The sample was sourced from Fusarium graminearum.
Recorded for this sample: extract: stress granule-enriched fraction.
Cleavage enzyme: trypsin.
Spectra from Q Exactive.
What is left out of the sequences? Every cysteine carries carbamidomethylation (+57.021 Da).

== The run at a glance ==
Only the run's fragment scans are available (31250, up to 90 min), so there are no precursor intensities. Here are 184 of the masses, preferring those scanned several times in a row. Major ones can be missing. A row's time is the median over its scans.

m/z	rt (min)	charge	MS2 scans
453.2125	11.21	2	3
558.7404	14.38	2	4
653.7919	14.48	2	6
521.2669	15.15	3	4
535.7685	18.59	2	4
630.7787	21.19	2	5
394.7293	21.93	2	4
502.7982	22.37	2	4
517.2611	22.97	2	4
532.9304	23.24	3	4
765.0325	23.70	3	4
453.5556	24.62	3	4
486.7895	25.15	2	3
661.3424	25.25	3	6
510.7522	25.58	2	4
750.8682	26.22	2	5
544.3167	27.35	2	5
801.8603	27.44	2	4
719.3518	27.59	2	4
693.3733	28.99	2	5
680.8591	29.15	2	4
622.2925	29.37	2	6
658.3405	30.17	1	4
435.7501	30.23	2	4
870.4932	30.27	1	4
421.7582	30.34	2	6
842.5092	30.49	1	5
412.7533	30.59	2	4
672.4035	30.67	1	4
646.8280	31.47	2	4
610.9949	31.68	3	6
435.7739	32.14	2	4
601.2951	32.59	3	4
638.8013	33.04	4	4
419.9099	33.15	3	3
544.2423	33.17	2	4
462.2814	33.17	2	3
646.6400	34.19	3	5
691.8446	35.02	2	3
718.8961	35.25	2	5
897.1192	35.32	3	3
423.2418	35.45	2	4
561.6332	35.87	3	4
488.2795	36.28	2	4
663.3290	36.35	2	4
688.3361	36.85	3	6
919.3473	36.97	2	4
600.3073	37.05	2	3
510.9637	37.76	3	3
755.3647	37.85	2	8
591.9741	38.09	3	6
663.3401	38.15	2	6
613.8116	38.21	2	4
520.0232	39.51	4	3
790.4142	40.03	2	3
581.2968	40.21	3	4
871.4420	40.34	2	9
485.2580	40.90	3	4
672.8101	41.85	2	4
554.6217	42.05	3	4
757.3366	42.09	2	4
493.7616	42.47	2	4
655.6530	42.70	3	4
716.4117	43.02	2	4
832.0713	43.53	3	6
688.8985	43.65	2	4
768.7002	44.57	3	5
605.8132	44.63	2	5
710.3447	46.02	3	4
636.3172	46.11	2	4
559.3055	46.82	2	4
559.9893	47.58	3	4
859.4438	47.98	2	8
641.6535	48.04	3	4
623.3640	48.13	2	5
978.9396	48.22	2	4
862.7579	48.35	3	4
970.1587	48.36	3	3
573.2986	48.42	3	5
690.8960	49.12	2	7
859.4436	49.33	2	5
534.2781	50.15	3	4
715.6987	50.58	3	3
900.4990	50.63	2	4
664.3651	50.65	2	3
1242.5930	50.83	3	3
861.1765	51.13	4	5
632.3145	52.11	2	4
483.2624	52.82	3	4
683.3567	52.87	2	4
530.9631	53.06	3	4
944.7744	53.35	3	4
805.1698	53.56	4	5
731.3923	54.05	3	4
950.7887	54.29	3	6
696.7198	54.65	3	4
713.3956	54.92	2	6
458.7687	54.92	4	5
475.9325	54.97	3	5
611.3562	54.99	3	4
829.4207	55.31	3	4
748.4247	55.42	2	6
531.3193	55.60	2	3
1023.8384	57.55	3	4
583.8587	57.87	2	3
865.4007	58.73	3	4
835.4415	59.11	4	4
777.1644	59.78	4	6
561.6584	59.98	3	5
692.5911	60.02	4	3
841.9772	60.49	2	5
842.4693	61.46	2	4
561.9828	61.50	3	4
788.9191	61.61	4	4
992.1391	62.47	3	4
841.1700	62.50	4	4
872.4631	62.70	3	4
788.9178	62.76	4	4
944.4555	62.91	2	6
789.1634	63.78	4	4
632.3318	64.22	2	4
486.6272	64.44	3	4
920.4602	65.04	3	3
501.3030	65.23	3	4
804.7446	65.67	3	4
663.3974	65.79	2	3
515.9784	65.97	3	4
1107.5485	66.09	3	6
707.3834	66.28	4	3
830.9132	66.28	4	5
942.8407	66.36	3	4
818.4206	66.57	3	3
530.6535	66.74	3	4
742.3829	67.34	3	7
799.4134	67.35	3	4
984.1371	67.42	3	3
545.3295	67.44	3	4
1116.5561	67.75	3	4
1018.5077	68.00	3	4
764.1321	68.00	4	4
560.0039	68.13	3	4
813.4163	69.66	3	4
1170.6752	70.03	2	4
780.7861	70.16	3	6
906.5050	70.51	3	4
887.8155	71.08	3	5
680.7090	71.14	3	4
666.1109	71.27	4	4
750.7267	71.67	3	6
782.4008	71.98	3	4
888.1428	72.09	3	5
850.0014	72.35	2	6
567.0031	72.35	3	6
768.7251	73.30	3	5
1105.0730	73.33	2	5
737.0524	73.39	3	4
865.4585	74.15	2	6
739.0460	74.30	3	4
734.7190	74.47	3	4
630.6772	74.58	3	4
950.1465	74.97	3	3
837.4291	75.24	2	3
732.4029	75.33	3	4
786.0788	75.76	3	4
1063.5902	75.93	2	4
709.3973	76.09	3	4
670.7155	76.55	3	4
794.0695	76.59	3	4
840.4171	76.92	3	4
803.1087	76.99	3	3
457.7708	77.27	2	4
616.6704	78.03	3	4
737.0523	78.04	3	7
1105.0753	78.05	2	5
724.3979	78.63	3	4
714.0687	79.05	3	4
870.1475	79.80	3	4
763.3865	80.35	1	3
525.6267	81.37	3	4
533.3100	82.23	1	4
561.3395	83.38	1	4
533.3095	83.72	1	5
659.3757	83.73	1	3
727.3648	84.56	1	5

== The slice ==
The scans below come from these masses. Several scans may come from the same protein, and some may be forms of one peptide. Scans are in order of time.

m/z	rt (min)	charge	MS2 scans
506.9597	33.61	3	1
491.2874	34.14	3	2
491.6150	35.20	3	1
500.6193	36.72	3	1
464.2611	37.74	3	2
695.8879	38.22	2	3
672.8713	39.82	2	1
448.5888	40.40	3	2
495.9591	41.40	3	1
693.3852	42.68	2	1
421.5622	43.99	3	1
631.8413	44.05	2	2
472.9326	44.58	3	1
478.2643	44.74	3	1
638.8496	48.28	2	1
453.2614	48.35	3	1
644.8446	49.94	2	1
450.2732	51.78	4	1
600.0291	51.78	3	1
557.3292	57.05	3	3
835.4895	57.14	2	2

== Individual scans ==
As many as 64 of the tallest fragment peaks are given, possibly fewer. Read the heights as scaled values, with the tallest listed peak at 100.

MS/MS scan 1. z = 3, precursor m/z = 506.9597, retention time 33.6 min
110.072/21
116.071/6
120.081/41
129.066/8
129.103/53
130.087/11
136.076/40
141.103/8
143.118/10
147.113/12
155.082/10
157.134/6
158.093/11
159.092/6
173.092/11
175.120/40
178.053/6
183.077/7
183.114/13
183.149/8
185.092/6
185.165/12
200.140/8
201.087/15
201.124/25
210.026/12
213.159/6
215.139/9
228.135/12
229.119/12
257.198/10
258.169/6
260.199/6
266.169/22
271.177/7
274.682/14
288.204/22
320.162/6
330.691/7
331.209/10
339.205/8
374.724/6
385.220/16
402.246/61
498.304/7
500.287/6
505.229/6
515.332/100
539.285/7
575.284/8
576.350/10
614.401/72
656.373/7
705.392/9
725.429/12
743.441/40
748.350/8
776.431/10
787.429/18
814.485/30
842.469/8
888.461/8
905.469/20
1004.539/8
Fragment ions: y1 at 175.120, y2 at 288.204, y3 at 402.246, y4 at 515.332, y4²⁺ at 258.169, y5 at 614.401, y6 at 743.441, y7 at 814.485, b2 at 257.198, b2²⁺ at 129.103, b5 at 576.350, b6 at 705.392, b7 at 776.431, b8 at 905.469, b9 at 1004.539, y1-NH3 at 158.093, y2-NH3 at 271.177, y3-NH3 at 385.220, y4-NH3 at 498.304, y6-H2O at 725.429, b8-NH3 at 888.461, EA-CO internal at 173.092, EA-H2O internal at 183.077, VI-CO internal at 185.165, IN-CO internal at 200.140, EA internal at 201.087, VE-CO internal at 201.124, VI internal at 213.159, IN internal at 228.135, VE internal at 229.119, YGV internal at 320.162, Y immonium at 136.076
Leading candidate: KKYGVEAEVINLR (secure, 99%)
Source protein: pyruvate dehydrogenase (acetyl-transferring) (FUG_LOCUS540531, A0A4U9F3K9, Gibberella zeae)

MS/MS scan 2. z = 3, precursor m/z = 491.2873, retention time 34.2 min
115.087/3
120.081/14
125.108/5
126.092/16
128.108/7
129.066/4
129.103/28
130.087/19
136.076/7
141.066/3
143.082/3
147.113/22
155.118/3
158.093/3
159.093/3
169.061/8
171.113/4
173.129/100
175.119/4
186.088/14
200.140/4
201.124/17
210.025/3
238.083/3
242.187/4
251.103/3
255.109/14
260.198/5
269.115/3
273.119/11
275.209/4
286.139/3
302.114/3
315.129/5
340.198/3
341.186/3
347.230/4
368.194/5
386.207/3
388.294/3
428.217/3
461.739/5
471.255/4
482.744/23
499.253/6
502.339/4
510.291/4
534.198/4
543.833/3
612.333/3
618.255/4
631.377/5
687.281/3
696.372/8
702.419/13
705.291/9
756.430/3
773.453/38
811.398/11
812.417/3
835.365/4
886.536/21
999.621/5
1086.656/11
Fragment ions: y1 at 147.113, y2 at 275.209, y3 at 388.294, y4 at 502.339, y5 at 631.377, y6 at 702.419, y7 at 773.453, y8 at 886.536, y9 at 999.621, y10 at 1086.656, y10²⁺ at 543.833, b2 at 201.124, b4 at 386.207, y1-H2O at 129.103, y1-NH3 at 130.087, y7-NH3 at 756.430, b4-H2O at 368.194, a2 at 173.129, AA-CO internal at 115.087, AA internal at 143.082, GQ-CO internal at 158.093, GQ internal at 186.088, LK internal at 242.187, GQS-H2O internal at 255.109, GQS internal at 273.119, AEN internal at 315.129, AENL internal at 428.217
Leading candidate: TVGQSLIAAENLKK (secure, 99%)
Source protein: pyruvate dehydrogenase (acetyl-transferring) (FUG_LOCUS540531, A0A4U9F3K9, Gibberella zeae)

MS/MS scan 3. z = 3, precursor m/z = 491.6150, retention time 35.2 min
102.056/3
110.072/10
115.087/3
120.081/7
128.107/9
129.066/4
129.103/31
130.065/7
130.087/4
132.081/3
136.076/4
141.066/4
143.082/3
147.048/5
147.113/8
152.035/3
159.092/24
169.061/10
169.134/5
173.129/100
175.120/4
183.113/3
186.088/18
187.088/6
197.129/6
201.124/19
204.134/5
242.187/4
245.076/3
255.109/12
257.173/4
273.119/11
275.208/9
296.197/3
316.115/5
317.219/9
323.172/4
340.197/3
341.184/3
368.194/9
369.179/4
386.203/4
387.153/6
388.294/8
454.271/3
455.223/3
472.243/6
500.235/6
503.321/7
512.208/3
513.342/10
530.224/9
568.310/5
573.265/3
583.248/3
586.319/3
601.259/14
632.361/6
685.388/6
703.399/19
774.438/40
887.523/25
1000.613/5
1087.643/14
Against scan 2, the neutral mass is about 0.98 Da heavier. Shared peaks include that scan's b2, b4, y1, y2 and y3. Moved by the same mass: scan 2's y4 to 503.321, y5 to 632.361, y6 to 703.399, y7 to 774.438, y8 to 887.523.
Fragment ions: y1 at 147.113, y2 at 275.208, y3 at 388.294, y4 at 503.321, y5 at 632.361, y6 at 703.399, y7 at 774.438, y8 at 887.523, y9 at 1000.613, y10 at 1087.643, b2 at 201.124, b4 at 386.203, b6 at 586.319, y1-H2O at 129.103, y1-NH3 at 130.087, y6-H2O at 685.388, b2-H2O at 183.113, b4-H2O at 368.194, b4-NH3 at 369.179, b5-H2O at 455.223, b6-H2O at 568.310, a2 at 173.129, AA-CO internal at 115.087, AA internal at 143.082, GQ internal at 186.088, LK internal at 242.187, EN[+0.9840] internal at 245.076, GQS-H2O internal at 255.109, GQS internal at 273.119, AEN[+0.9840] internal at 316.115, AAEN[+0.9840] internal at 387.153, E immonium at 102.056
Leading candidate: TVGQSLIAAEN[+0.9840]LKK (secure, 99%)
Source protein: pyruvate dehydrogenase (acetyl-transferring) (FUG_LOCUS540531, A0A4U9F3K9, Gibberella zeae)

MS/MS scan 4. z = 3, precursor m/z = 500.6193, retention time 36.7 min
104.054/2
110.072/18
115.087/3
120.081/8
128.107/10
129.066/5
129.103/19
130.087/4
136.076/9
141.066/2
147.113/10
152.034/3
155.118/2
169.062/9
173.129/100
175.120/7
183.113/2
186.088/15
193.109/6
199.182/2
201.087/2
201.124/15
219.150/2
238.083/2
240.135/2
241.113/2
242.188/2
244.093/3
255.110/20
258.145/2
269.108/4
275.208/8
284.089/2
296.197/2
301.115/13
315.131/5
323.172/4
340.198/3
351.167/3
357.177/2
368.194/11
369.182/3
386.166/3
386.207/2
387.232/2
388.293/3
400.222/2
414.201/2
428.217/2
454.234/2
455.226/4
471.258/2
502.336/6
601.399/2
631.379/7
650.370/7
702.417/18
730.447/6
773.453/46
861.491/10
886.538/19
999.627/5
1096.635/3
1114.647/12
Against scan 2, this peptide measures about 28.00 Da heavier. Recurring here: scan 2's y2, y3, y4, y5, y6, y7, y8 and y9. Moved by the same mass: scan 2's y10 to 1114.647.
Fragment ions: y1 at 147.113, y2 at 275.208, y3 at 388.293, y4 at 502.336, y5 at 631.379, y6 at 702.417, y7 at 773.453, y7²⁺ at 387.232, y8 at 886.538, y9 at 999.627, y10 at 1114.647, y12²⁺ at 650.370, b2 at 201.124, b3 at 258.145, b4 at 386.207, y1-H2O at 129.103, y1-NH3 at 130.087, y10-H2O at 1096.635, b2-H2O at 183.113, b3-H2O at 240.135, b4-H2O at 368.194, b4-NH3 at 369.182, a2 at 173.129, GQ internal at 186.088, AE internal at 201.087, LK internal at 242.188, QS[+27.9949] internal at 244.093, GQS[+27.9949] internal at 301.115, AEN internal at 315.131, QS[+27.9949]L internal at 357.177, AAEN internal at 386.166, GQS[+27.9949]L internal at 414.201, AENL internal at 428.217
Leading candidate: TVGQS[+27.9949]LIAAENLKK (probable, 90%)
Source protein: pyruvate dehydrogenase (acetyl-transferring) (FUG_LOCUS540531, A0A4U9F3K9, Gibberella zeae)

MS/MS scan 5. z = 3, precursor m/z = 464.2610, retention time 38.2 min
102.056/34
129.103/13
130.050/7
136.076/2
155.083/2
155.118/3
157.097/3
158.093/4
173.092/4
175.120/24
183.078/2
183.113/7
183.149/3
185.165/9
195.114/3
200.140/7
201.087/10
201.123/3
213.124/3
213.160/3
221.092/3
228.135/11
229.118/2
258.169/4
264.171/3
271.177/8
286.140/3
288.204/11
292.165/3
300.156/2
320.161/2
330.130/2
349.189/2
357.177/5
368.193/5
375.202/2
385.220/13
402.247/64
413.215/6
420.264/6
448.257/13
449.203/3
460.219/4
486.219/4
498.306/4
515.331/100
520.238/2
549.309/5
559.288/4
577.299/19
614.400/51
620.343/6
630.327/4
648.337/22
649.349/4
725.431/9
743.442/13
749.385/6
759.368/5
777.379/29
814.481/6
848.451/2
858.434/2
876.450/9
Relative to scan 1, the neutral mass is about 128.10 Da lighter. Recurring here: scan 1's y1, y2, y3, y4, y4²⁺, y5, y6 and y7. Shifted by that mass: that scan's b5 to 448.257 (b4 here), b6 to 577.299 (b5 here), b7 to 648.337 (b6 here), b8 to 777.379 (b7 here), b9 to 876.450 (b8 here).
Fragment ions: y1 at 175.120, y2 at 288.204, y3 at 402.247, y4 at 515.331, y4²⁺ at 258.169, y5 at 614.400, y6 at 743.442, y7 at 814.481, b2 at 292.165, b3 at 349.189, b4 at 448.257, b5 at 577.299, b6 at 648.337, b7 at 777.379, b8 at 876.450, y1-NH3 at 158.093, y2-NH3 at 271.177, y3-NH3 at 385.220, y4-NH3 at 498.306, y6-H2O at 725.431, b5-H2O at 559.288, b6-H2O at 630.327, b7-H2O at 759.368, b8-H2O at 858.434, a2 at 264.171, a4 at 420.264, a5 at 549.309, a6 at 620.343, a7 at 749.385, a8 at 848.451, GV-CO internal at 129.103, GV internal at 157.097, EA-CO internal at 173.092, EA-H2O internal at 183.078, VI-CO internal at 185.165, IN-CO internal at 200.140, EA internal at 201.087, VE-CO internal at 201.123, VI internal at 213.160, YG internal at 221.092, IN internal at 228.135, VE internal at 229.118, GVE internal at 286.140, VEA internal at 300.156, YGV internal at 320.161, EAE internal at 330.130, GVEA internal at 357.177, YGVE internal at 449.203, E immonium at 102.056, Y immonium at 136.076
Leading candidate: KYGVEAEVINLR (secure, 99%)
Source protein: pyruvate dehydrogenase (acetyl-transferring) (FUG_LOCUS540531, A0A4U9F3K9, Gibberella zeae)

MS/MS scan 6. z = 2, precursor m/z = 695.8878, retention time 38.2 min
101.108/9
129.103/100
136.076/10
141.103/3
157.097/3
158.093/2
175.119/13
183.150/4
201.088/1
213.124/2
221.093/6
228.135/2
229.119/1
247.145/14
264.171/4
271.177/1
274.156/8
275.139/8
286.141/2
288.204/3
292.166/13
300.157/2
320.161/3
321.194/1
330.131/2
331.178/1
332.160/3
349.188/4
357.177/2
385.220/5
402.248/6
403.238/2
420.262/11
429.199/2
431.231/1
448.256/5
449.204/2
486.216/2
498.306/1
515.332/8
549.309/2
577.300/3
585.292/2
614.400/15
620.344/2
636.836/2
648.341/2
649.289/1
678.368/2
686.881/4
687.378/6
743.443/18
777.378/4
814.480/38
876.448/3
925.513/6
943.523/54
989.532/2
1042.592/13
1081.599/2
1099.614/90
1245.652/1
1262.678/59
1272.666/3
The same neutral mass as scan 5, in a different charge state and at about the same time. The peaks in common include that scan's b8, y1, y2, y3, y4, y5, y6 and y7.
Fragment ions: y1 at 175.119, y2 at 288.204, y3 at 402.248, y4 at 515.332, y5 at 614.400, y6 at 743.443, y7 at 814.480, y8 at 943.523, y9 at 1042.592, y10 at 1099.614, y11 at 1262.678, b2 at 292.166, b3 at 349.188, b4 at 448.256, b5 at 577.300, b6 at 648.341, b7 at 777.378, b8 at 876.448, b9 at 989.532, y1-NH3 at 158.093, y2-NH3 at 271.177, y3-NH3 at 385.220, y4-NH3 at 498.306, y8-H2O at 925.513, y10-H2O at 1081.599, y11-NH3 at 1245.652, b2-H2O at 274.156, b2-NH3 at 275.139, b3-H2O at 331.178, b3-NH3 at 332.160, b4-NH3 at 431.231, a1 at 101.108, a2 at 264.171, a3 at 321.194, a4 at 420.262, a5 at 549.309, a6 at 620.344, p-H2O²⁺ at 686.881, p-NH3²⁺ at 687.378, GV-CO internal at 129.103, GV internal at 157.097, EA internal at 201.088, YG internal at 221.093, IN internal at 228.135, VE internal at 229.119, GVE internal at 286.141, VEA internal at 300.157, YGV internal at 320.161, EAE internal at 330.131, GVEA internal at 357.177, VEAE internal at 429.199, YGVE internal at 449.204, Y immonium at 136.076
Leading candidate: KYGVEAEVINLR (secure, 99%)
Source protein: pyruvate dehydrogenase (acetyl-transferring) (FUG_LOCUS540531, A0A4U9F3K9, Gibberella zeae)

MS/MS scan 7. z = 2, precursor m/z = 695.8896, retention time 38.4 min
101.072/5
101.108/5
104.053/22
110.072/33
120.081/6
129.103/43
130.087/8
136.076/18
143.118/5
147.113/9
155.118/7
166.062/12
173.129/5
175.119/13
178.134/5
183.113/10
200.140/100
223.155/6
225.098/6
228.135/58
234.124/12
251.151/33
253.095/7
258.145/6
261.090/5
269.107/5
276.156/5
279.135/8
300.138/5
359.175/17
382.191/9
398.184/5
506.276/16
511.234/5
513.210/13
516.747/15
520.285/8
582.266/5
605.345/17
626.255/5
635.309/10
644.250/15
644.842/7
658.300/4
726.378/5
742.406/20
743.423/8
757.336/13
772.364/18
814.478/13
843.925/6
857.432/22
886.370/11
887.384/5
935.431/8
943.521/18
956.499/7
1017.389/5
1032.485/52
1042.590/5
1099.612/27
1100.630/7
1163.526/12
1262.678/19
The same precursor as scan 6 and at about the same time. Recurring here: scan 6's y1, y7, y8, y9, y10 and y11.
Fragment ions: y1 at 175.119, y7 at 814.478, y8 at 943.521, y9 at 1042.590, y10 at 1099.612, y11 at 1262.678, a1 at 101.108, Y immonium at 136.076
Leading candidate: KYGVEAEVINLR (probable, 90%)
Source protein: pyruvate dehydrogenase (acetyl-transferring) (FUG_LOCUS540531, A0A4U9F3K9, Gibberella zeae)

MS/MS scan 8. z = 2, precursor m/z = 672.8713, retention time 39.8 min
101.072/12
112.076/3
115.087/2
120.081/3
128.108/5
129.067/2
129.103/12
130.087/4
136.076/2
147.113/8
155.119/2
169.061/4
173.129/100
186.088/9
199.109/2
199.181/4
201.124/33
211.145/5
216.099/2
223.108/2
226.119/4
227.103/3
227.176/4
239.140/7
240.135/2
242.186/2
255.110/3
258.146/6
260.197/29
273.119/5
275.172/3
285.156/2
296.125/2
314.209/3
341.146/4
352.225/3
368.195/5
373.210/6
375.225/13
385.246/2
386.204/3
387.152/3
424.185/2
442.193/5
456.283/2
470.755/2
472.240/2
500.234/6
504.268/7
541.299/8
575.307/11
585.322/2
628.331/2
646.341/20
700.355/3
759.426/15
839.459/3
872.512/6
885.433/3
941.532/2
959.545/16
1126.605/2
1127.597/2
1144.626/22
Relative to scan 3, the neutral mass is about 128.10 Da lighter. Shared peaks include that scan's b2, b4 and y1. Shifted by that mass: that scan's y3 to 260.197 (y2 here), y4 to 375.225 (y3 here), y5 to 504.268 (y4 here), y6 to 575.307 (y5 here), y7 to 646.341 (y6 here).
Fragment ions: y1 at 147.113, y2 at 260.197, y3 at 375.225, y4 at 504.268, y5 at 575.307, y6 at 646.341, y7 at 759.426, y8 at 872.512, y9 at 959.545, y11 at 1144.626, b2 at 201.124, b3 at 258.146, b4 at 386.204, y1-H2O at 129.103, y1-NH3 at 130.087, y2-H2O at 242.186, y6-H2O at 628.331, y9-H2O at 941.532, y11-H2O at 1126.605, y11-NH3 at 1127.597, b3-H2O at 240.135, b4-H2O at 368.195, a2 at 173.129, GQ internal at 186.088, LI-CO internal at 199.181, QS internal at 216.099, LI internal at 227.176, GQS-H2O internal at 255.110, GQS internal at 273.119, VGQ internal at 285.156, SLI internal at 314.209, SLIA internal at 385.246, AAEN[+0.9840] internal at 387.152, Q immonium at 101.072
Leading candidate: TVGQSLIAAEN[+0.9840]LK (secure, 99%)
Source protein: pyruvate dehydrogenase (acetyl-transferring) (FUG_LOCUS540531, A0A4U9F3K9, Gibberella zeae)

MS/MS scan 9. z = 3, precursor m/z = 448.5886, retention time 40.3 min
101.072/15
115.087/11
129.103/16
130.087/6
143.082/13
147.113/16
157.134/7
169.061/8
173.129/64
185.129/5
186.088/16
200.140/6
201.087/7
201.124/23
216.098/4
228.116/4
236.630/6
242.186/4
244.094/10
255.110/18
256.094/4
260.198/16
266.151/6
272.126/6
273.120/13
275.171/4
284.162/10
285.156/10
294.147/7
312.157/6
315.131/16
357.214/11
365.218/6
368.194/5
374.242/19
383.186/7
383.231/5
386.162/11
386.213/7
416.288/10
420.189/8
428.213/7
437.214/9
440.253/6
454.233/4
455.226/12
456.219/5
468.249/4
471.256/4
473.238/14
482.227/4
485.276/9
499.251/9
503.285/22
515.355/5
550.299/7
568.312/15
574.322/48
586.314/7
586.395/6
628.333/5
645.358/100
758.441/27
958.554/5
Against scan 8, the neutral mass is about 0.98 Da lighter. Shared peaks include scan 8's b2, y1 and y2. Shifted by that mass: scan 8's y3 to 374.242, y4 to 503.285, y5 to 574.322, y6 to 645.358, y7 to 758.441.
Fragment ions: y1 at 147.113, y2 at 260.198, y3 at 374.242, y4 at 503.285, y5 at 574.322, y6 at 645.358, y7 at 758.441, y9 at 958.554, b2 at 201.124, b5 at 473.238, y1-H2O at 129.103, y1-NH3 at 130.087, y2-H2O at 242.186, y3-NH3 at 357.214, y4-H2O at 485.276, y6-NH3 at 628.333, b4-H2O at 368.194, b5-H2O at 455.226, b6-H2O at 568.312, a2 at 173.129, AA-CO internal at 115.087, AA internal at 143.082, IA-CO internal at 157.134, IA internal at 185.129, GQ internal at 186.088, AE internal at 201.087, QS internal at 216.098, EN internal at 244.094, GQS-H2O internal at 255.110, AAE internal at 272.126, GQS internal at 273.120, VGQ internal at 285.156, AEN internal at 315.131, AENL internal at 428.213, Q immonium at 101.072
Leading candidate: TVGQSLIAAENLK (secure, 99%)
Source protein: pyruvate dehydrogenase (acetyl-transferring) (FUG_LOCUS540531, A0A4U9F3K9, Gibberella zeae)

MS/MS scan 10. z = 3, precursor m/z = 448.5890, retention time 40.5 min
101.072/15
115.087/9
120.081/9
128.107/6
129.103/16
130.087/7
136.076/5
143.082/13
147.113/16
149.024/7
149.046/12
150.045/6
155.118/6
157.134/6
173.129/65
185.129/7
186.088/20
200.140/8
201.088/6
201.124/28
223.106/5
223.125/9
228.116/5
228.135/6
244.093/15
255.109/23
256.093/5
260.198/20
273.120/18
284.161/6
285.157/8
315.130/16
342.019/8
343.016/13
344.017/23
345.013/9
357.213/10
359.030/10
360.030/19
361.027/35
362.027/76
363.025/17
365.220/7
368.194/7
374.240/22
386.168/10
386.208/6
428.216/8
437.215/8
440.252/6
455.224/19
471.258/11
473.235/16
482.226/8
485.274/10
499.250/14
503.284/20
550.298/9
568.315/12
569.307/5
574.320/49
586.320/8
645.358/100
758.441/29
The same precursor as scan 9 and at about the same time. Recurring here: that scan's b5, y1, y2, y3, y4, y5, y6 and y7.
Fragment ions: y1 at 147.113, y2 at 260.198, y3 at 374.240, y4 at 503.284, y5 at 574.320, y6 at 645.358, y7 at 758.441, b2 at 201.124, b4 at 386.208, b5 at 473.235, b6 at 586.320, y1-H2O at 129.103, y1-NH3 at 130.087, y3-NH3 at 357.213, y4-H2O at 485.274, b4-H2O at 368.194, b5-H2O at 455.224, b6-H2O at 568.315, a2 at 173.129, AA-CO internal at 115.087, AA internal at 143.082, IA-CO internal at 157.134, IA internal at 185.129, GQ internal at 186.088, NL-CO internal at 200.140, AE internal at 201.088, NL internal at 228.135, EN internal at 244.093, GQS-H2O internal at 255.109, GQS internal at 273.120, VGQ internal at 285.157, AEN internal at 315.130, AAEN internal at 386.168, AENL internal at 428.216, Q immonium at 101.072
Leading candidate: TVGQSLIAAENLK (secure, 99%)
Source protein: pyruvate dehydrogenase (acetyl-transferring) (FUG_LOCUS540531, A0A4U9F3K9, Gibberella zeae)

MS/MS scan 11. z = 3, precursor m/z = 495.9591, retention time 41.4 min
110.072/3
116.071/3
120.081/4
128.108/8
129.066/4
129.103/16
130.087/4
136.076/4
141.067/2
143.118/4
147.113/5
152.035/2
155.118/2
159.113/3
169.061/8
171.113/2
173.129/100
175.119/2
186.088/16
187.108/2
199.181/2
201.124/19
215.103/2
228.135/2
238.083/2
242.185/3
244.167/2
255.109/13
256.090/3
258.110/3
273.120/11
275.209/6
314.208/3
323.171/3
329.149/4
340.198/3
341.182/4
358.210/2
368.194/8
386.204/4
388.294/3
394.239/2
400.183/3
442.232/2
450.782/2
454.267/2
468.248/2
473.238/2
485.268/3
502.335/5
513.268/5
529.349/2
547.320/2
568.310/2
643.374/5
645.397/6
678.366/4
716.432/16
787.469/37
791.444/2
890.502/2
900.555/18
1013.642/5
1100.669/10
Compared with scan 2, this peptide measures about 14.02 Da heavier. The peaks in common include scan 2's b2, b4, y1, y2, y3 and y4. Moved by the same mass: scan 2's y5 to 645.397, y6 to 716.432, y7 to 787.469, y8 to 900.555, y9 to 1013.642.
Fragment ions: y1 at 147.113, y2 at 275.209, y3 at 388.294, y4 at 502.335, y5 at 645.397, y6 at 716.432, y7 at 787.469, y7²⁺ at 394.239, y8 at 900.555, y8²⁺ at 450.782, y9 at 1013.642, y10 at 1100.669, y12²⁺ at 643.374, b2 at 201.124, b4 at 386.204, b5 at 473.238, y1-H2O at 129.103, y1-NH3 at 130.087, b4-H2O at 368.194, b6-H2O at 568.310, a2 at 173.129, a4 at 358.210, GQ internal at 186.088, AE[+14.0157]-CO internal at 187.108, AE[+14.0157] internal at 215.103, NL internal at 228.135, LK internal at 242.185, GQS-H2O internal at 255.109, E[+14.0157]N internal at 258.110, GQS internal at 273.120, SLI internal at 314.208, AE[+14.0157]N internal at 329.149, AAE[+14.0157]N internal at 400.183, AE[+14.0157]NL internal at 442.232
Leading candidate: TVGQSLIAAE[+14.0157]NLKK (probable, 90%)
Source protein: pyruvate dehydrogenase (acetyl-transferring) (FUG_LOCUS540531, A0A4U9F3K9, Gibberella zeae)

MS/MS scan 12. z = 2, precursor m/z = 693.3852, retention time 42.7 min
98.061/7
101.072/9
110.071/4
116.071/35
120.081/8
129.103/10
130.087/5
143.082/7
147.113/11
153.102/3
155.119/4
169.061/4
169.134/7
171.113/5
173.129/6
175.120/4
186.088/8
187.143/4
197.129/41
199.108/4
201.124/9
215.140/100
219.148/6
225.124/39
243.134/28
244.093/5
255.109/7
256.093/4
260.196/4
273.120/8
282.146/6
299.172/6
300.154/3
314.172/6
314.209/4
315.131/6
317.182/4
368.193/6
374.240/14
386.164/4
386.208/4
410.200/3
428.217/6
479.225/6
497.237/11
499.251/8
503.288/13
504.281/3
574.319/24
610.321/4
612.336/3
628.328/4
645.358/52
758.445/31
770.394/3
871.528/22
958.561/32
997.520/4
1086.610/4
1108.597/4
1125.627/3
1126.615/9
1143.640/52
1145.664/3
Fragment ions: y1 at 147.113, y2 at 260.196, y3 at 374.240, y4 at 503.288, y5 at 574.319, y6 at 645.358, y7 at 758.445, y8 at 871.528, y9 at 958.561, y10 at 1086.610, y11 at 1143.640, b2 at 243.134, b3 at 300.154, b4 at 428.217, b6 at 628.328, y1-H2O at 129.103, y1-NH3 at 130.087, y6-H2O²⁺ at 314.172, y11-H2O at 1125.627, y11-NH3 at 1126.615, b2-H2O at 225.124, b3-H2O at 282.146, b4-H2O at 410.200, b5-H2O at 497.237, b6-H2O at 610.321, a1 at 116.071, a2 at 215.140, AA internal at 143.082, SL-CO internal at 173.129, GQ internal at 186.088, SL internal at 201.124, EN internal at 244.093, GQS-H2O internal at 255.109, GQS internal at 273.120, SLI internal at 314.209, AEN internal at 315.131, Q immonium at 101.072
Leading candidate: [+42.0106]-TVGQSLIAAENLK (uncertain, 45%) or other (uncertain, 55%)
Source protein: pyruvate dehydrogenase (acetyl-transferring) (FUG_LOCUS540531, A0A4U9F3K9, Gibberella zeae), if the peptide is right

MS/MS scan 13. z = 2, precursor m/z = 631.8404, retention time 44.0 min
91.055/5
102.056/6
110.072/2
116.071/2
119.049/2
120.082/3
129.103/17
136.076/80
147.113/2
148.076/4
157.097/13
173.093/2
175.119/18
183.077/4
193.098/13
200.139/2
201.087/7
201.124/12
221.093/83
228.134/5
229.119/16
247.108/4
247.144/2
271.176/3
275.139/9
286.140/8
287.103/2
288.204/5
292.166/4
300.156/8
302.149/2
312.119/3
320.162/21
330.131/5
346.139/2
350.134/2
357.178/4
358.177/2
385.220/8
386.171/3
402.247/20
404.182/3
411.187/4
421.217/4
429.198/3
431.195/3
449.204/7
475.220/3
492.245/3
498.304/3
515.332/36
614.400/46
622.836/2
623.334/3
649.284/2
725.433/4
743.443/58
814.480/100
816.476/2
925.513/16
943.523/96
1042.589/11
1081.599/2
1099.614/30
Against scan 6, this peptide measures about 128.09 Da lighter. The peaks in common include that scan's y3, y4, y5, y6, y7, y8, y9 and y10. Shifted by that mass: that scan's b3 to 221.093 (b2 here), b4 to 320.162 (b3 here), b5 to 449.204 (b4 here), b7 to 649.284 (b6 here).
Fragment ions: y1 at 175.119, y2 at 288.204, y3 at 402.247, y4 at 515.332, y5 at 614.400, y6 at 743.443, y7 at 814.480, y8 at 943.523, y9 at 1042.589, y10 at 1099.614, b2 at 221.093, b3 at 320.162, b4 at 449.204, b6 at 649.284, y2-NH3 at 271.176, y3-NH3 at 385.220, y4-NH3 at 498.304, y6-H2O at 725.433, y8-H2O at 925.513, y10-H2O at 1081.599, b3-H2O at 302.149, b4-H2O at 431.195, a2 at 193.098, a3 at 292.166, p-H2O²⁺ at 622.836, p-NH3²⁺ at 623.334, GV-CO internal at 129.103, GV internal at 157.097, EA-CO internal at 173.093, EA-H2O internal at 183.077, IN-CO internal at 200.139, EA internal at 201.087, VE-CO internal at 201.124, IN internal at 228.134, VE internal at 229.119, GVE internal at 286.140, VEA internal at 300.156, EAE-H2O internal at 312.119, EAE internal at 330.131, GVEA internal at 357.178, VEAE internal at 429.198, E immonium at 102.056, Y immonium at 136.076
Leading candidate: YGVEAEVINLR (secure, 99%)
Source protein: pyruvate dehydrogenase (acetyl-transferring) (FUG_LOCUS540531, A0A4U9F3K9, Gibberella zeae)

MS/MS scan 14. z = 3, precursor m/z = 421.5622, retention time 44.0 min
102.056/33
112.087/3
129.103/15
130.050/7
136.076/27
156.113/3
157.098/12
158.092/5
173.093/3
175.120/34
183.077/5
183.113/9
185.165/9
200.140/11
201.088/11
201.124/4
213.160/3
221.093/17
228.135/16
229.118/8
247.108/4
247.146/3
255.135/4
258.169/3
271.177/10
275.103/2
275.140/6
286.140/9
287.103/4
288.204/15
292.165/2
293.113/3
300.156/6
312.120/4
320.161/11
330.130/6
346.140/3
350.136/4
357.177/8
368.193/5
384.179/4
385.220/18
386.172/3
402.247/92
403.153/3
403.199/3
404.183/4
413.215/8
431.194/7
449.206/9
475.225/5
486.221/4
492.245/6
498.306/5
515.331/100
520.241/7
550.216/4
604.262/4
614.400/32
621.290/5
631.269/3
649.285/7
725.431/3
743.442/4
The same neutral mass as scan 13, at another charge and at about the same time. Recurring here: scan 13's b4, b6, y1, y2, y3, y4, y5 and y6.
Fragment ions: y1 at 175.120, y2 at 288.204, y3 at 402.247, y4 at 515.331, y4²⁺ at 258.169, y5 at 614.400, y6 at 743.442, b2 at 221.093, b3 at 320.161, b4 at 449.206, b5 at 520.241, b6 at 649.285, y1-NH3 at 158.092, y2-NH3 at 271.177, y3-NH3 at 385.220, y4-NH3 at 498.306, y6-H2O at 725.431, b4-H2O at 431.194, b6-H2O at 631.269, a3 at 292.165, a5 at 492.245, a6 at 621.290, GV-CO internal at 129.103, GV internal at 157.098, EA-CO internal at 173.093, EA-H2O internal at 183.077, VI-CO internal at 185.165, IN-CO internal at 200.140, EA internal at 201.088, VE-CO internal at 201.124, VI internal at 213.160, IN internal at 228.135, VE internal at 229.118, GVE internal at 286.140, VEA internal at 300.156, EAE-H2O internal at 312.120, EAE internal at 330.130, GVEA internal at 357.177, E immonium at 102.056, R-NH3 immonium at 112.087, Y immonium at 136.076
Leading candidate: YGVEAEVINLR (secure, 99%)
Source protein: pyruvate dehydrogenase (acetyl-transferring) (FUG_LOCUS540531, A0A4U9F3K9, Gibberella zeae)

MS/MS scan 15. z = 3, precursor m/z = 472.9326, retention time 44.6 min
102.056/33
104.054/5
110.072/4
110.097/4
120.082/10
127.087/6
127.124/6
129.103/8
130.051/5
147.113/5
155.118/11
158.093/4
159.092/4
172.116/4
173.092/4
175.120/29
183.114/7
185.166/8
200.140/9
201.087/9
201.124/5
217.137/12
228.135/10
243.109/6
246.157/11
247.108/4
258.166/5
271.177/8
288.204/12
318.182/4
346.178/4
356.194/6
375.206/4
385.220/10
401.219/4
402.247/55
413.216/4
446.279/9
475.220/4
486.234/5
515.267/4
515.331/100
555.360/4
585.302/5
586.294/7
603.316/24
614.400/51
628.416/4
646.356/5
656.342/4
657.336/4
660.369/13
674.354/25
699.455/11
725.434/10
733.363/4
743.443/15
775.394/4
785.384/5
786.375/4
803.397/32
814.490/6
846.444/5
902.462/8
Relative to scan 5, this peptide measures about 26.01 Da heavier. The peaks in common include that scan's y1, y2, y3, y4, y4²⁺, y5 and y6. Moved by the same mass: scan 5's b2 to 318.182, b3 to 375.206, b5 to 603.316, b6 to 674.354, b7 to 803.397.
Fragment ions: y1 at 175.120, y2 at 288.204, y3 at 402.247, y4 at 515.331, y4²⁺ at 258.166, y5 at 614.400, y6 at 743.443, b1 at 155.118, b2 at 318.182, b3 at 375.206, b5 at 603.316, b6 at 674.354, b7 at 803.397, b8 at 902.462, y1-NH3 at 158.093, y2-NH3 at 271.177, y3-NH3 at 385.220, y6-H2O at 725.434, b5-H2O at 585.302, b5-NH3 at 586.294, b6-H2O at 656.342, b7-H2O at 785.384, b7-NH3 at 786.375, a1 at 127.124, a6 at 646.356, EA-CO internal at 173.092, IN-CO internal at 200.140, EA internal at 201.087, IN internal at 228.135, E immonium at 102.056
Leading candidate: [+26.0157]-KYGVEAEVINLR (probable, 90%)
Source protein: pyruvate dehydrogenase (acetyl-transferring) (FUG_LOCUS540531, A0A4U9F3K9, Gibberella zeae)

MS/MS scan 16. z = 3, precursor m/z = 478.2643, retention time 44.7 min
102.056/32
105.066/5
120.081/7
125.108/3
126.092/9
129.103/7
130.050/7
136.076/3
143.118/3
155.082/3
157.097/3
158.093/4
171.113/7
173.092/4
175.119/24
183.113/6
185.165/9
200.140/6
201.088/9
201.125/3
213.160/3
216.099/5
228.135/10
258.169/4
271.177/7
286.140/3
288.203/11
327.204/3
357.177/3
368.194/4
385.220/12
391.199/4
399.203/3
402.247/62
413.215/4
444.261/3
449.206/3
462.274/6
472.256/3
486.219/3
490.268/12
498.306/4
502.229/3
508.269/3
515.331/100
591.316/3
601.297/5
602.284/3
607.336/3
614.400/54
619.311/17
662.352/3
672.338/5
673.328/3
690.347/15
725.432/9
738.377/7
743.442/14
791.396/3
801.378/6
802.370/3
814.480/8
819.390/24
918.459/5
Against scan 5, the neutral mass is about 42.01 Da heavier. The peaks in common include scan 5's y1, y2, y3, y4, y4²⁺, y5, y6 and y7. Shifted by that mass: that scan's b3 to 391.199, b4 to 490.268, b5 to 619.311, b6 to 690.347, b7 to 819.390.
Fragment ions: y1 at 175.119, y2 at 288.203, y3 at 402.247, y4 at 515.331, y4²⁺ at 258.169, y5 at 614.400, y6 at 743.442, y7 at 814.480, b1 at 171.113, b3 at 391.199, b4 at 490.268, b5 at 619.311, b6 at 690.347, b7 at 819.390, b8 at 918.459, y1-NH3 at 158.093, y2-NH3 at 271.177, y3-NH3 at 385.220, y4-NH3 at 498.306, y6-H2O at 725.432, b5-H2O at 601.297, b5-NH3 at 602.284, b6-H2O at 672.338, b7-H2O at 801.378, b7-NH3 at 802.370, a1 at 143.118, a4 at 462.274, a5 at 591.316, a6 at 662.352, a7 at 791.396, GV-CO internal at 129.103, GV internal at 157.097, EA-CO internal at 173.092, VI-CO internal at 185.165, IN-CO internal at 200.140, EA internal at 201.088, VI internal at 213.160, IN internal at 228.135, GVE internal at 286.140, VIN internal at 327.204, GVEA internal at 357.177, YGVE internal at 449.206, E immonium at 102.056, Y immonium at 136.076
Leading candidate: [+42.0106]-KYGVEAEVINLR (probable, 90%)
Source protein: pyruvate dehydrogenase (acetyl-transferring) (FUG_LOCUS540531, A0A4U9F3K9, Gibberella zeae)

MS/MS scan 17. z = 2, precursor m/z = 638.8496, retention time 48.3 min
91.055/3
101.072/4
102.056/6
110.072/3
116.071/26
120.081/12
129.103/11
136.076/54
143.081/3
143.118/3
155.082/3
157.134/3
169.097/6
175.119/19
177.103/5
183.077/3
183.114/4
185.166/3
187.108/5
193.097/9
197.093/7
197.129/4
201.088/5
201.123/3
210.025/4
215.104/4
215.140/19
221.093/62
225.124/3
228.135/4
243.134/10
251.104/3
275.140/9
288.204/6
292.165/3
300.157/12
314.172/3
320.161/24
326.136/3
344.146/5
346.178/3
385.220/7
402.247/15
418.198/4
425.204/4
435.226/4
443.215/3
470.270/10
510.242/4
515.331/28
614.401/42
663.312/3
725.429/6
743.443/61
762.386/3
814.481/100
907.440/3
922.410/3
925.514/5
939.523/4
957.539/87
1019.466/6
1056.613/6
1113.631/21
Compared with scan 13, this peptide measures about 14.02 Da heavier. Recurring here: scan 13's b3, y1, y2, y3, y4, y5, y6 and y7. Moved by the same mass: that scan's y8 to 957.539, y9 to 1056.613, y10 to 1113.631.
Fragment ions: y1 at 175.119, y2 at 288.204, y3 at 402.247, y4 at 515.331, y5 at 614.401, y6 at 743.443, y7 at 814.481, y8 at 957.539, y9 at 1056.613, y10 at 1113.631, b2 at 221.093, b3 at 320.161, y3-NH3 at 385.220, y6-H2O at 725.429, y8-H2O at 939.523, y8-H2O²⁺ at 470.270, a2 at 193.097, a3 at 292.165, AE-H2O internal at 183.077, E[+14.0157]A-CO internal at 187.108, E[+14.0157]A-H2O internal at 197.093, AE internal at 201.088, E[+14.0157]A internal at 215.104, VE[+14.0157]-CO internal at 215.140, VE[+14.0157]-H2O internal at 225.124, IN internal at 228.135, VE[+14.0157] internal at 243.134, GVE[+14.0157] internal at 300.157, VE[+14.0157]A internal at 314.172, E[+14.0157]AE-H2O internal at 326.136, E[+14.0157]AE internal at 344.146, VE[+14.0157]AE internal at 443.215, E immonium at 102.056, Y immonium at 136.076
Leading candidate: YGVE[+14.0157]AEVINLR (probable, 90%)
Source protein: pyruvate dehydrogenase (acetyl-transferring) (FUG_LOCUS540531, A0A4U9F3K9, Gibberella zeae)

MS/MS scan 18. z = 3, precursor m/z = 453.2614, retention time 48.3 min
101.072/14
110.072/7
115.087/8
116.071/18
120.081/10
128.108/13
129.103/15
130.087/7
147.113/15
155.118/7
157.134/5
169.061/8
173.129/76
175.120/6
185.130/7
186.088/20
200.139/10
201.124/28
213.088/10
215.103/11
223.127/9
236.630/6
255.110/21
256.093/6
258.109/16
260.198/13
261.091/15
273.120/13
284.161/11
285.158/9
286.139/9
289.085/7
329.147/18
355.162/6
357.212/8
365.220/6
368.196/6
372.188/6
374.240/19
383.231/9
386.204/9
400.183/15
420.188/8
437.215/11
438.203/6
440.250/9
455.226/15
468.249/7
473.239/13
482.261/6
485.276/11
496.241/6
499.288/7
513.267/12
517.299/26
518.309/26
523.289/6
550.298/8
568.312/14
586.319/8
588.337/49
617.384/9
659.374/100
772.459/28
Compared with scan 10, this peptide measures about 14.02 Da heavier. Shared peaks include scan 10's b2, b4, b5, b6, y1, y2 and y3. Moved by the same mass: that scan's y4 to 517.299, y5 to 588.337, y6 to 659.374, y7 to 772.459.
Fragment ions: y1 at 147.113, y2 at 260.198, y3 at 374.240, y4 at 517.299, y5 at 588.337, y6 at 659.374, y7 at 772.459, b2 at 201.124, b4 at 386.204, b5 at 473.239, b6 at 586.319, y1-H2O at 129.103, y1-NH3 at 130.087, y3-NH3 at 357.212, y4-H2O at 499.288, b4-H2O at 368.196, b5-H2O at 455.226, b6-H2O at 568.312, a2 at 173.129, IA-CO internal at 157.134, IA internal at 185.130, GQ internal at 186.088, AE[+14.0157] internal at 215.103, GQS-H2O internal at 255.110, E[+14.0157]N internal at 258.109, GQS internal at 273.120, VGQ internal at 285.158, AAE[+14.0157] internal at 286.139, AE[+14.0157]N internal at 329.147, VGQS internal at 372.188, AAE[+14.0157]N internal at 400.183, Q immonium at 101.072
Leading candidate: TVGQSLIAAE[+14.0157]NLK (probable, 90%)
Source protein: pyruvate dehydrogenase (acetyl-transferring) (FUG_LOCUS540531, A0A4U9F3K9, Gibberella zeae)

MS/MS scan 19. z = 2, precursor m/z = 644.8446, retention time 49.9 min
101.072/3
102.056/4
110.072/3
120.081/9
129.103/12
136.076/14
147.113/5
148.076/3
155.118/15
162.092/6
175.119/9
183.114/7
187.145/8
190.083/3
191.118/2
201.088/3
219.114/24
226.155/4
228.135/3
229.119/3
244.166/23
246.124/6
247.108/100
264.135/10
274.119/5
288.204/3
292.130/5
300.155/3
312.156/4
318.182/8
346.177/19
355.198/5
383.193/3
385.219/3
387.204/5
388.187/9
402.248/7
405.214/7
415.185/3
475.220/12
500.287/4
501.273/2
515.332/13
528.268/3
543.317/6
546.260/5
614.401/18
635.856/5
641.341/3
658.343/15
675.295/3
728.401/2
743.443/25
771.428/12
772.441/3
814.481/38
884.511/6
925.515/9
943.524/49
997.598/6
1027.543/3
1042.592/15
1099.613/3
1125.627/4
Against scan 13, the neutral mass is about 26.01 Da heavier. The peaks in common include scan 13's y3, y4, y5, y6, y7, y8, y9 and y10. Moved by the same mass: scan 13's b2 to 247.108, b3 to 346.177, b4 to 475.220, b6 to 675.295.
Fragment ions: y1 at 175.119, y2 at 288.204, y3 at 402.248, y4 at 515.332, y5 at 614.401, y6 at 743.443, y7 at 814.481, y8 at 943.524, y9 at 1042.592, y10 at 1099.613, b2 at 247.108, b3 at 346.177, b4 at 475.220, b5 at 546.260, b6 at 675.295, y3-NH3 at 385.219, y8-H2O at 925.515, a1 at 162.092, a2 at 219.114, a3 at 318.182, EA internal at 201.088, IN internal at 228.135, VE internal at 229.119, VEA internal at 300.155, E immonium at 102.056, Y immonium at 136.076
Leading candidate: [+26.0157]-YGVEAEVINLR (probable, 90%)
Source protein: pyruvate dehydrogenase (acetyl-transferring) (FUG_LOCUS540531, A0A4U9F3K9, Gibberella zeae)

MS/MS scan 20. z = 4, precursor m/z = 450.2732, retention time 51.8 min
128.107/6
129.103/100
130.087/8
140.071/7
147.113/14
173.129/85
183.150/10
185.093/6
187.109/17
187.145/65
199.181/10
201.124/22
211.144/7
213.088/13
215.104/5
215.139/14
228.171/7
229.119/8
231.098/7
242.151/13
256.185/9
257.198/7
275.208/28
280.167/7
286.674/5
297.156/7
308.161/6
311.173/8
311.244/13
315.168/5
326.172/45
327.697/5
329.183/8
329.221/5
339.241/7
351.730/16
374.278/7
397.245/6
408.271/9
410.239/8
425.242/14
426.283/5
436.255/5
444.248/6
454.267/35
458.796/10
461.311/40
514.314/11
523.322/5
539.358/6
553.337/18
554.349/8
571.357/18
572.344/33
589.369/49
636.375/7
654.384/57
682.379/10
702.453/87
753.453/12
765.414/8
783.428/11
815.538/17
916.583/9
Fragment ions: y1 at 147.113, y2 at 275.208, y3 at 374.278, y4 at 461.311, y5 at 589.369, y6 at 702.453, y6²⁺ at 351.730, y7 at 815.538, y7²⁺ at 408.271, y8 at 916.583, y8²⁺ at 458.796, y9²⁺ at 523.322, b2 at 201.124, b3 at 329.221, b5 at 539.358, b6 at 654.384, b6²⁺ at 327.697, b7 at 753.453, y1-H2O at 129.103, y1-NH3 at 130.087, y2-H2O at 257.198, y5-H2O at 571.357, y5-NH3 at 572.344, y5-NH3²⁺ at 286.674, y9-H2O²⁺ at 514.314, b6-H2O at 636.375, a2 at 173.129, PL-CO internal at 183.150, SV internal at 187.109, TI-CO internal at 187.145, PL internal at 211.144, ET-H2O internal at 213.088, DV internal at 215.104, TI internal at 215.139, VK internal at 228.171, LD internal at 229.119, ET internal at 231.098, IQ internal at 242.151, QSV-H2O internal at 297.156, IQS-H2O internal at 311.173, QSV internal at 315.168, PLD internal at 326.172, IQS internal at 329.183, IKP internal at 339.241, PLDV internal at 425.242, KPLD internal at 454.267
Leading candidate: SIKPLDVETIIQSVKK (secure, 99%)
Source protein: pyruvate dehydrogenase (acetyl-transferring) (FUG_LOCUS540531, A0A4U9F3K9, Gibberella zeae)

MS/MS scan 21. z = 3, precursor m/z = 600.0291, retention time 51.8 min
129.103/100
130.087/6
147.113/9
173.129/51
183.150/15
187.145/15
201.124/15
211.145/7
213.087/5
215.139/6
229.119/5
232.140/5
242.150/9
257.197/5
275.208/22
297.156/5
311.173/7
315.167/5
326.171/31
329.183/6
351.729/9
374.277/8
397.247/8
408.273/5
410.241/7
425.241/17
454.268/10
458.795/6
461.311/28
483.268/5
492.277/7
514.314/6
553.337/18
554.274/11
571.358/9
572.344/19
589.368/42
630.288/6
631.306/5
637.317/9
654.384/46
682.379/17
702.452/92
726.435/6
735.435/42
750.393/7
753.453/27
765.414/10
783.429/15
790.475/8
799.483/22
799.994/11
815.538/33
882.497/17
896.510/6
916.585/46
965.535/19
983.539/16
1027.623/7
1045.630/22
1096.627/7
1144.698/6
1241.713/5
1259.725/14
The same neutral mass as scan 20, at another charge and at about the same time. Shared peaks include that scan's y4, y5, y6, y6²⁺, y7, y7²⁺, y8 and y8²⁺.
Fragment ions: y1 at 147.113, y2 at 275.208, y3 at 374.277, y4 at 461.311, y5 at 589.368, y6 at 702.452, y6²⁺ at 351.729, y7 at 815.538, y7²⁺ at 408.273, y8 at 916.585, y8²⁺ at 458.795, y9 at 1045.630, y10 at 1144.698, y11 at 1259.725, y13²⁺ at 735.435, y14²⁺ at 799.483, b2 at 201.124, b6 at 654.384, b7 at 753.453, b8 at 882.497, b9 at 983.539, b9²⁺ at 492.277, b10 at 1096.627, y1-H2O at 129.103, y1-NH3 at 130.087, y2-H2O at 257.197, y5-H2O at 571.358, y5-NH3 at 572.344, y9-H2O at 1027.623, y9-H2O²⁺ at 514.314, y11-H2O at 1241.713, y13-H2O²⁺ at 726.435, y14-H2O²⁺ at 790.475, b9-H2O at 965.535, b9-H2O²⁺ at 483.268, a2 at 173.129, PL-CO internal at 183.150, TI-CO internal at 187.145, PL internal at 211.145, TI internal at 215.139, LD internal at 229.119, IQ internal at 242.150, QSV-H2O internal at 297.156, IQS-H2O internal at 311.173, QSV internal at 315.167, PLD internal at 326.171, IQS internal at 329.183, PLDV internal at 425.241, KPLD internal at 454.268
Leading candidate: SIKPLDVETIIQSVKK (secure, 99%)
Source protein: pyruvate dehydrogenase (acetyl-transferring) (FUG_LOCUS540531, A0A4U9F3K9, Gibberella zeae)

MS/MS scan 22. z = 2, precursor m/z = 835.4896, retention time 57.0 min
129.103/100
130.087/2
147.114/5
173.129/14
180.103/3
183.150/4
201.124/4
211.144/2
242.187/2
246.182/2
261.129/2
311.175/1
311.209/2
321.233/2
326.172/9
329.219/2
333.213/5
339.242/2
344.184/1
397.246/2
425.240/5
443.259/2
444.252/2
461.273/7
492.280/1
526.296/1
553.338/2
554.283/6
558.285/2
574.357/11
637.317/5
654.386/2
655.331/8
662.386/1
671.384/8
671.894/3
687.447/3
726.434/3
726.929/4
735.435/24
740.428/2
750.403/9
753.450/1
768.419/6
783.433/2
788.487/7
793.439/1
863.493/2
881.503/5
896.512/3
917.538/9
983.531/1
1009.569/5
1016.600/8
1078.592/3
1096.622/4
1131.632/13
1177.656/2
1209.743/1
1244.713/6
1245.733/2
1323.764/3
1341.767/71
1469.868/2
Relative to scan 20, the neutral mass is about 128.10 Da lighter. The peaks in common include that scan's b2, b3, b6, b7 and y1. Shifted by that mass: that scan's y3 to 246.182 (y2 here), y4 to 333.213 (y3 here), y5 to 461.273 (y4 here), y6 to 574.357 (y5 here), y7 to 687.447 (y6 here).
Fragment ions: y1 at 147.114, y2 at 246.182, y3 at 333.213, y4 at 461.273, y5 at 574.357, y6 at 687.447, y7 at 788.487, y8 at 917.538, y9 at 1016.600, y10 at 1131.632, y11 at 1244.713, y12 at 1341.767, y12²⁺ at 671.384, y13 at 1469.868, y13²⁺ at 735.435, b2 at 201.124, b3 at 329.219, b6 at 654.386, b7 at 753.450, b9 at 983.531, b9²⁺ at 492.280, b10 at 1096.622, y1-H2O at 129.103, y1-NH3 at 130.087, y4-H2O at 443.259, y4-NH3 at 444.252, y12-H2O at 1323.764, y12-H2O²⁺ at 662.386, y13-H2O²⁺ at 726.434, y13-NH3²⁺ at 726.929, b3-H2O at 311.209, a2 at 173.129, PL-CO internal at 183.150, PL internal at 211.144, IK internal at 242.187, PLD internal at 326.172, IKP internal at 339.242, ETI internal at 344.184, PLDV internal at 425.240, PLDVE internal at 554.283, PLDVET internal at 655.331
Leading candidate: SIKPLDVETIIQSVK (secure, 99%)
Source protein: pyruvate dehydrogenase (acetyl-transferring) (FUG_LOCUS540531, A0A4U9F3K9, Gibberella zeae)

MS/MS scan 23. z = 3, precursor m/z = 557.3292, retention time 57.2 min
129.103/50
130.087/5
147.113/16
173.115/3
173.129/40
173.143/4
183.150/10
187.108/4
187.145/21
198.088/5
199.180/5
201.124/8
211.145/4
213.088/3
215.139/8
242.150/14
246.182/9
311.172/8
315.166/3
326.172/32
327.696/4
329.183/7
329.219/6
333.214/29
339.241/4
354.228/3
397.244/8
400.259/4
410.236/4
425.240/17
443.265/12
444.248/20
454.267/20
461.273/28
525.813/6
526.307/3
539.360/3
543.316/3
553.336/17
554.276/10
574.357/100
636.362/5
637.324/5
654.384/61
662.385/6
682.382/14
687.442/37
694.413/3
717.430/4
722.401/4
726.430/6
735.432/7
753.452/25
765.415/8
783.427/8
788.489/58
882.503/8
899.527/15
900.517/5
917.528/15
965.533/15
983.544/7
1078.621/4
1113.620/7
Same neutral mass as scan 22, in a different charge state and at about the same time. Recurring here: scan 22's y2, y3, y4, y5, y6, y7, y8 and y13²⁺.
Fragment ions: y1 at 147.113, y2 at 246.182, y3 at 333.214, y4 at 461.273, y5 at 574.357, y6 at 687.442, y7 at 788.489, y8 at 917.528, y13²⁺ at 735.432, b2 at 201.124, b3 at 329.219, b5 at 539.360, b6 at 654.384, b6²⁺ at 327.696, b7 at 753.452, b8 at 882.503, b9 at 983.544, y1-H2O at 129.103, y1-NH3 at 130.087, y4-H2O at 443.265, y4-NH3 at 444.248, y8-H2O at 899.527, y10-H2O at 1113.620, y12-H2O²⁺ at 662.385, y13-H2O²⁺ at 726.430, b9-H2O at 965.533, b10-H2O at 1078.621, a2 at 173.129, PL-CO internal at 183.150, SV internal at 187.108, TI-CO internal at 187.145, PL internal at 211.145, TI internal at 215.139, IQ internal at 242.150, IQS-H2O internal at 311.172, QSV internal at 315.166, PLD internal at 326.172, IQS internal at 329.183, IKP internal at 339.241, PLDV internal at 425.240, KPLD internal at 454.267
Leading candidate: SIKPLDVETIIQSVK (secure, 99%)
Source protein: pyruvate dehydrogenase (acetyl-transferring) (FUG_LOCUS540531, A0A4U9F3K9, Gibberella zeae)

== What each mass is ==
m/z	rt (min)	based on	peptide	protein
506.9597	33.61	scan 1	KKYGVEAEVINLR	pyruvate dehydrogenase (acetyl-transferring) (A0A4U9F3K9)
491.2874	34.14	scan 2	TVGQSLIAAENLKK	pyruvate dehydrogenase (acetyl-transferring) (A0A4U9F3K9)
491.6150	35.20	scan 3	TVGQSLIAAEN[+0.9840]LKK	pyruvate dehydrogenase (acetyl-transferring) (A0A4U9F3K9)
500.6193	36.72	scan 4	TVGQS[+27.9949]LIAAENLKK	pyruvate dehydrogenase (acetyl-transferring) (A0A4U9F3K9)
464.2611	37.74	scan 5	KYGVEAEVINLR	pyruvate dehydrogenase (acetyl-transferring) (A0A4U9F3K9)
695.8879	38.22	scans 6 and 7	KYGVEAEVINLR	pyruvate dehydrogenase (acetyl-transferring) (A0A4U9F3K9)
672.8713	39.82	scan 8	TVGQSLIAAEN[+0.9840]LK	pyruvate dehydrogenase (acetyl-transferring) (A0A4U9F3K9)
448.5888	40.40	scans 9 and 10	TVGQSLIAAENLK	pyruvate dehydrogenase (acetyl-transferring) (A0A4U9F3K9)
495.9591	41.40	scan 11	TVGQSLIAAE[+14.0157]NLKK	pyruvate dehydrogenase (acetyl-transferring) (A0A4U9F3K9)
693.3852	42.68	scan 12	[+42.0106]-TVGQSLIAAENLK (only a guess)	pyruvate dehydrogenase (acetyl-transferring) (A0A4U9F3K9), if the peptide is right
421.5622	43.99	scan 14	YGVEAEVINLR	pyruvate dehydrogenase (acetyl-transferring) (A0A4U9F3K9)
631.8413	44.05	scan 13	YGVEAEVINLR	pyruvate dehydrogenase (acetyl-transferring) (A0A4U9F3K9)
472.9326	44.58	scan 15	[+26.0157]-KYGVEAEVINLR	pyruvate dehydrogenase (acetyl-transferring) (A0A4U9F3K9)
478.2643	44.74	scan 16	[+42.0106]-KYGVEAEVINLR	pyruvate dehydrogenase (acetyl-transferring) (A0A4U9F3K9)
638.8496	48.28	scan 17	YGVE[+14.0157]AEVINLR	pyruvate dehydrogenase (acetyl-transferring) (A0A4U9F3K9)
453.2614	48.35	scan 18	TVGQSLIAAE[+14.0157]NLK	pyruvate dehydrogenase (acetyl-transferring) (A0A4U9F3K9)
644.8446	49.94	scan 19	[+26.0157]-YGVEAEVINLR	pyruvate dehydrogenase (acetyl-transferring) (A0A4U9F3K9)
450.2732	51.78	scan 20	SIKPLDVETIIQSVKK	pyruvate dehydrogenase (acetyl-transferring) (A0A4U9F3K9)
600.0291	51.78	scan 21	SIKPLDVETIIQSVKK	pyruvate dehydrogenase (acetyl-transferring) (A0A4U9F3K9)
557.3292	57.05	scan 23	SIKPLDVETIIQSVK	pyruvate dehydrogenase (acetyl-transferring) (A0A4U9F3K9)
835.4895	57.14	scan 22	SIKPLDVETIIQSVK	pyruvate dehydrogenase (acetyl-transferring) (A0A4U9F3K9)

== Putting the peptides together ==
- Scans 1, 2, 3, 4, 5, 6, 7, 8, 9, 10, 11, 13, 14, 15, 16, 17, 18, 19, 20, 21, 22 and 23: 7 peptides of pyruvate dehydrogenase (acetyl-transferring) (FUG_LOCUS540531, A0A4U9F3K9, Gibberella zeae). These scans cover residues 272-313 of its 1664 residues. Scan 12 may belong here too.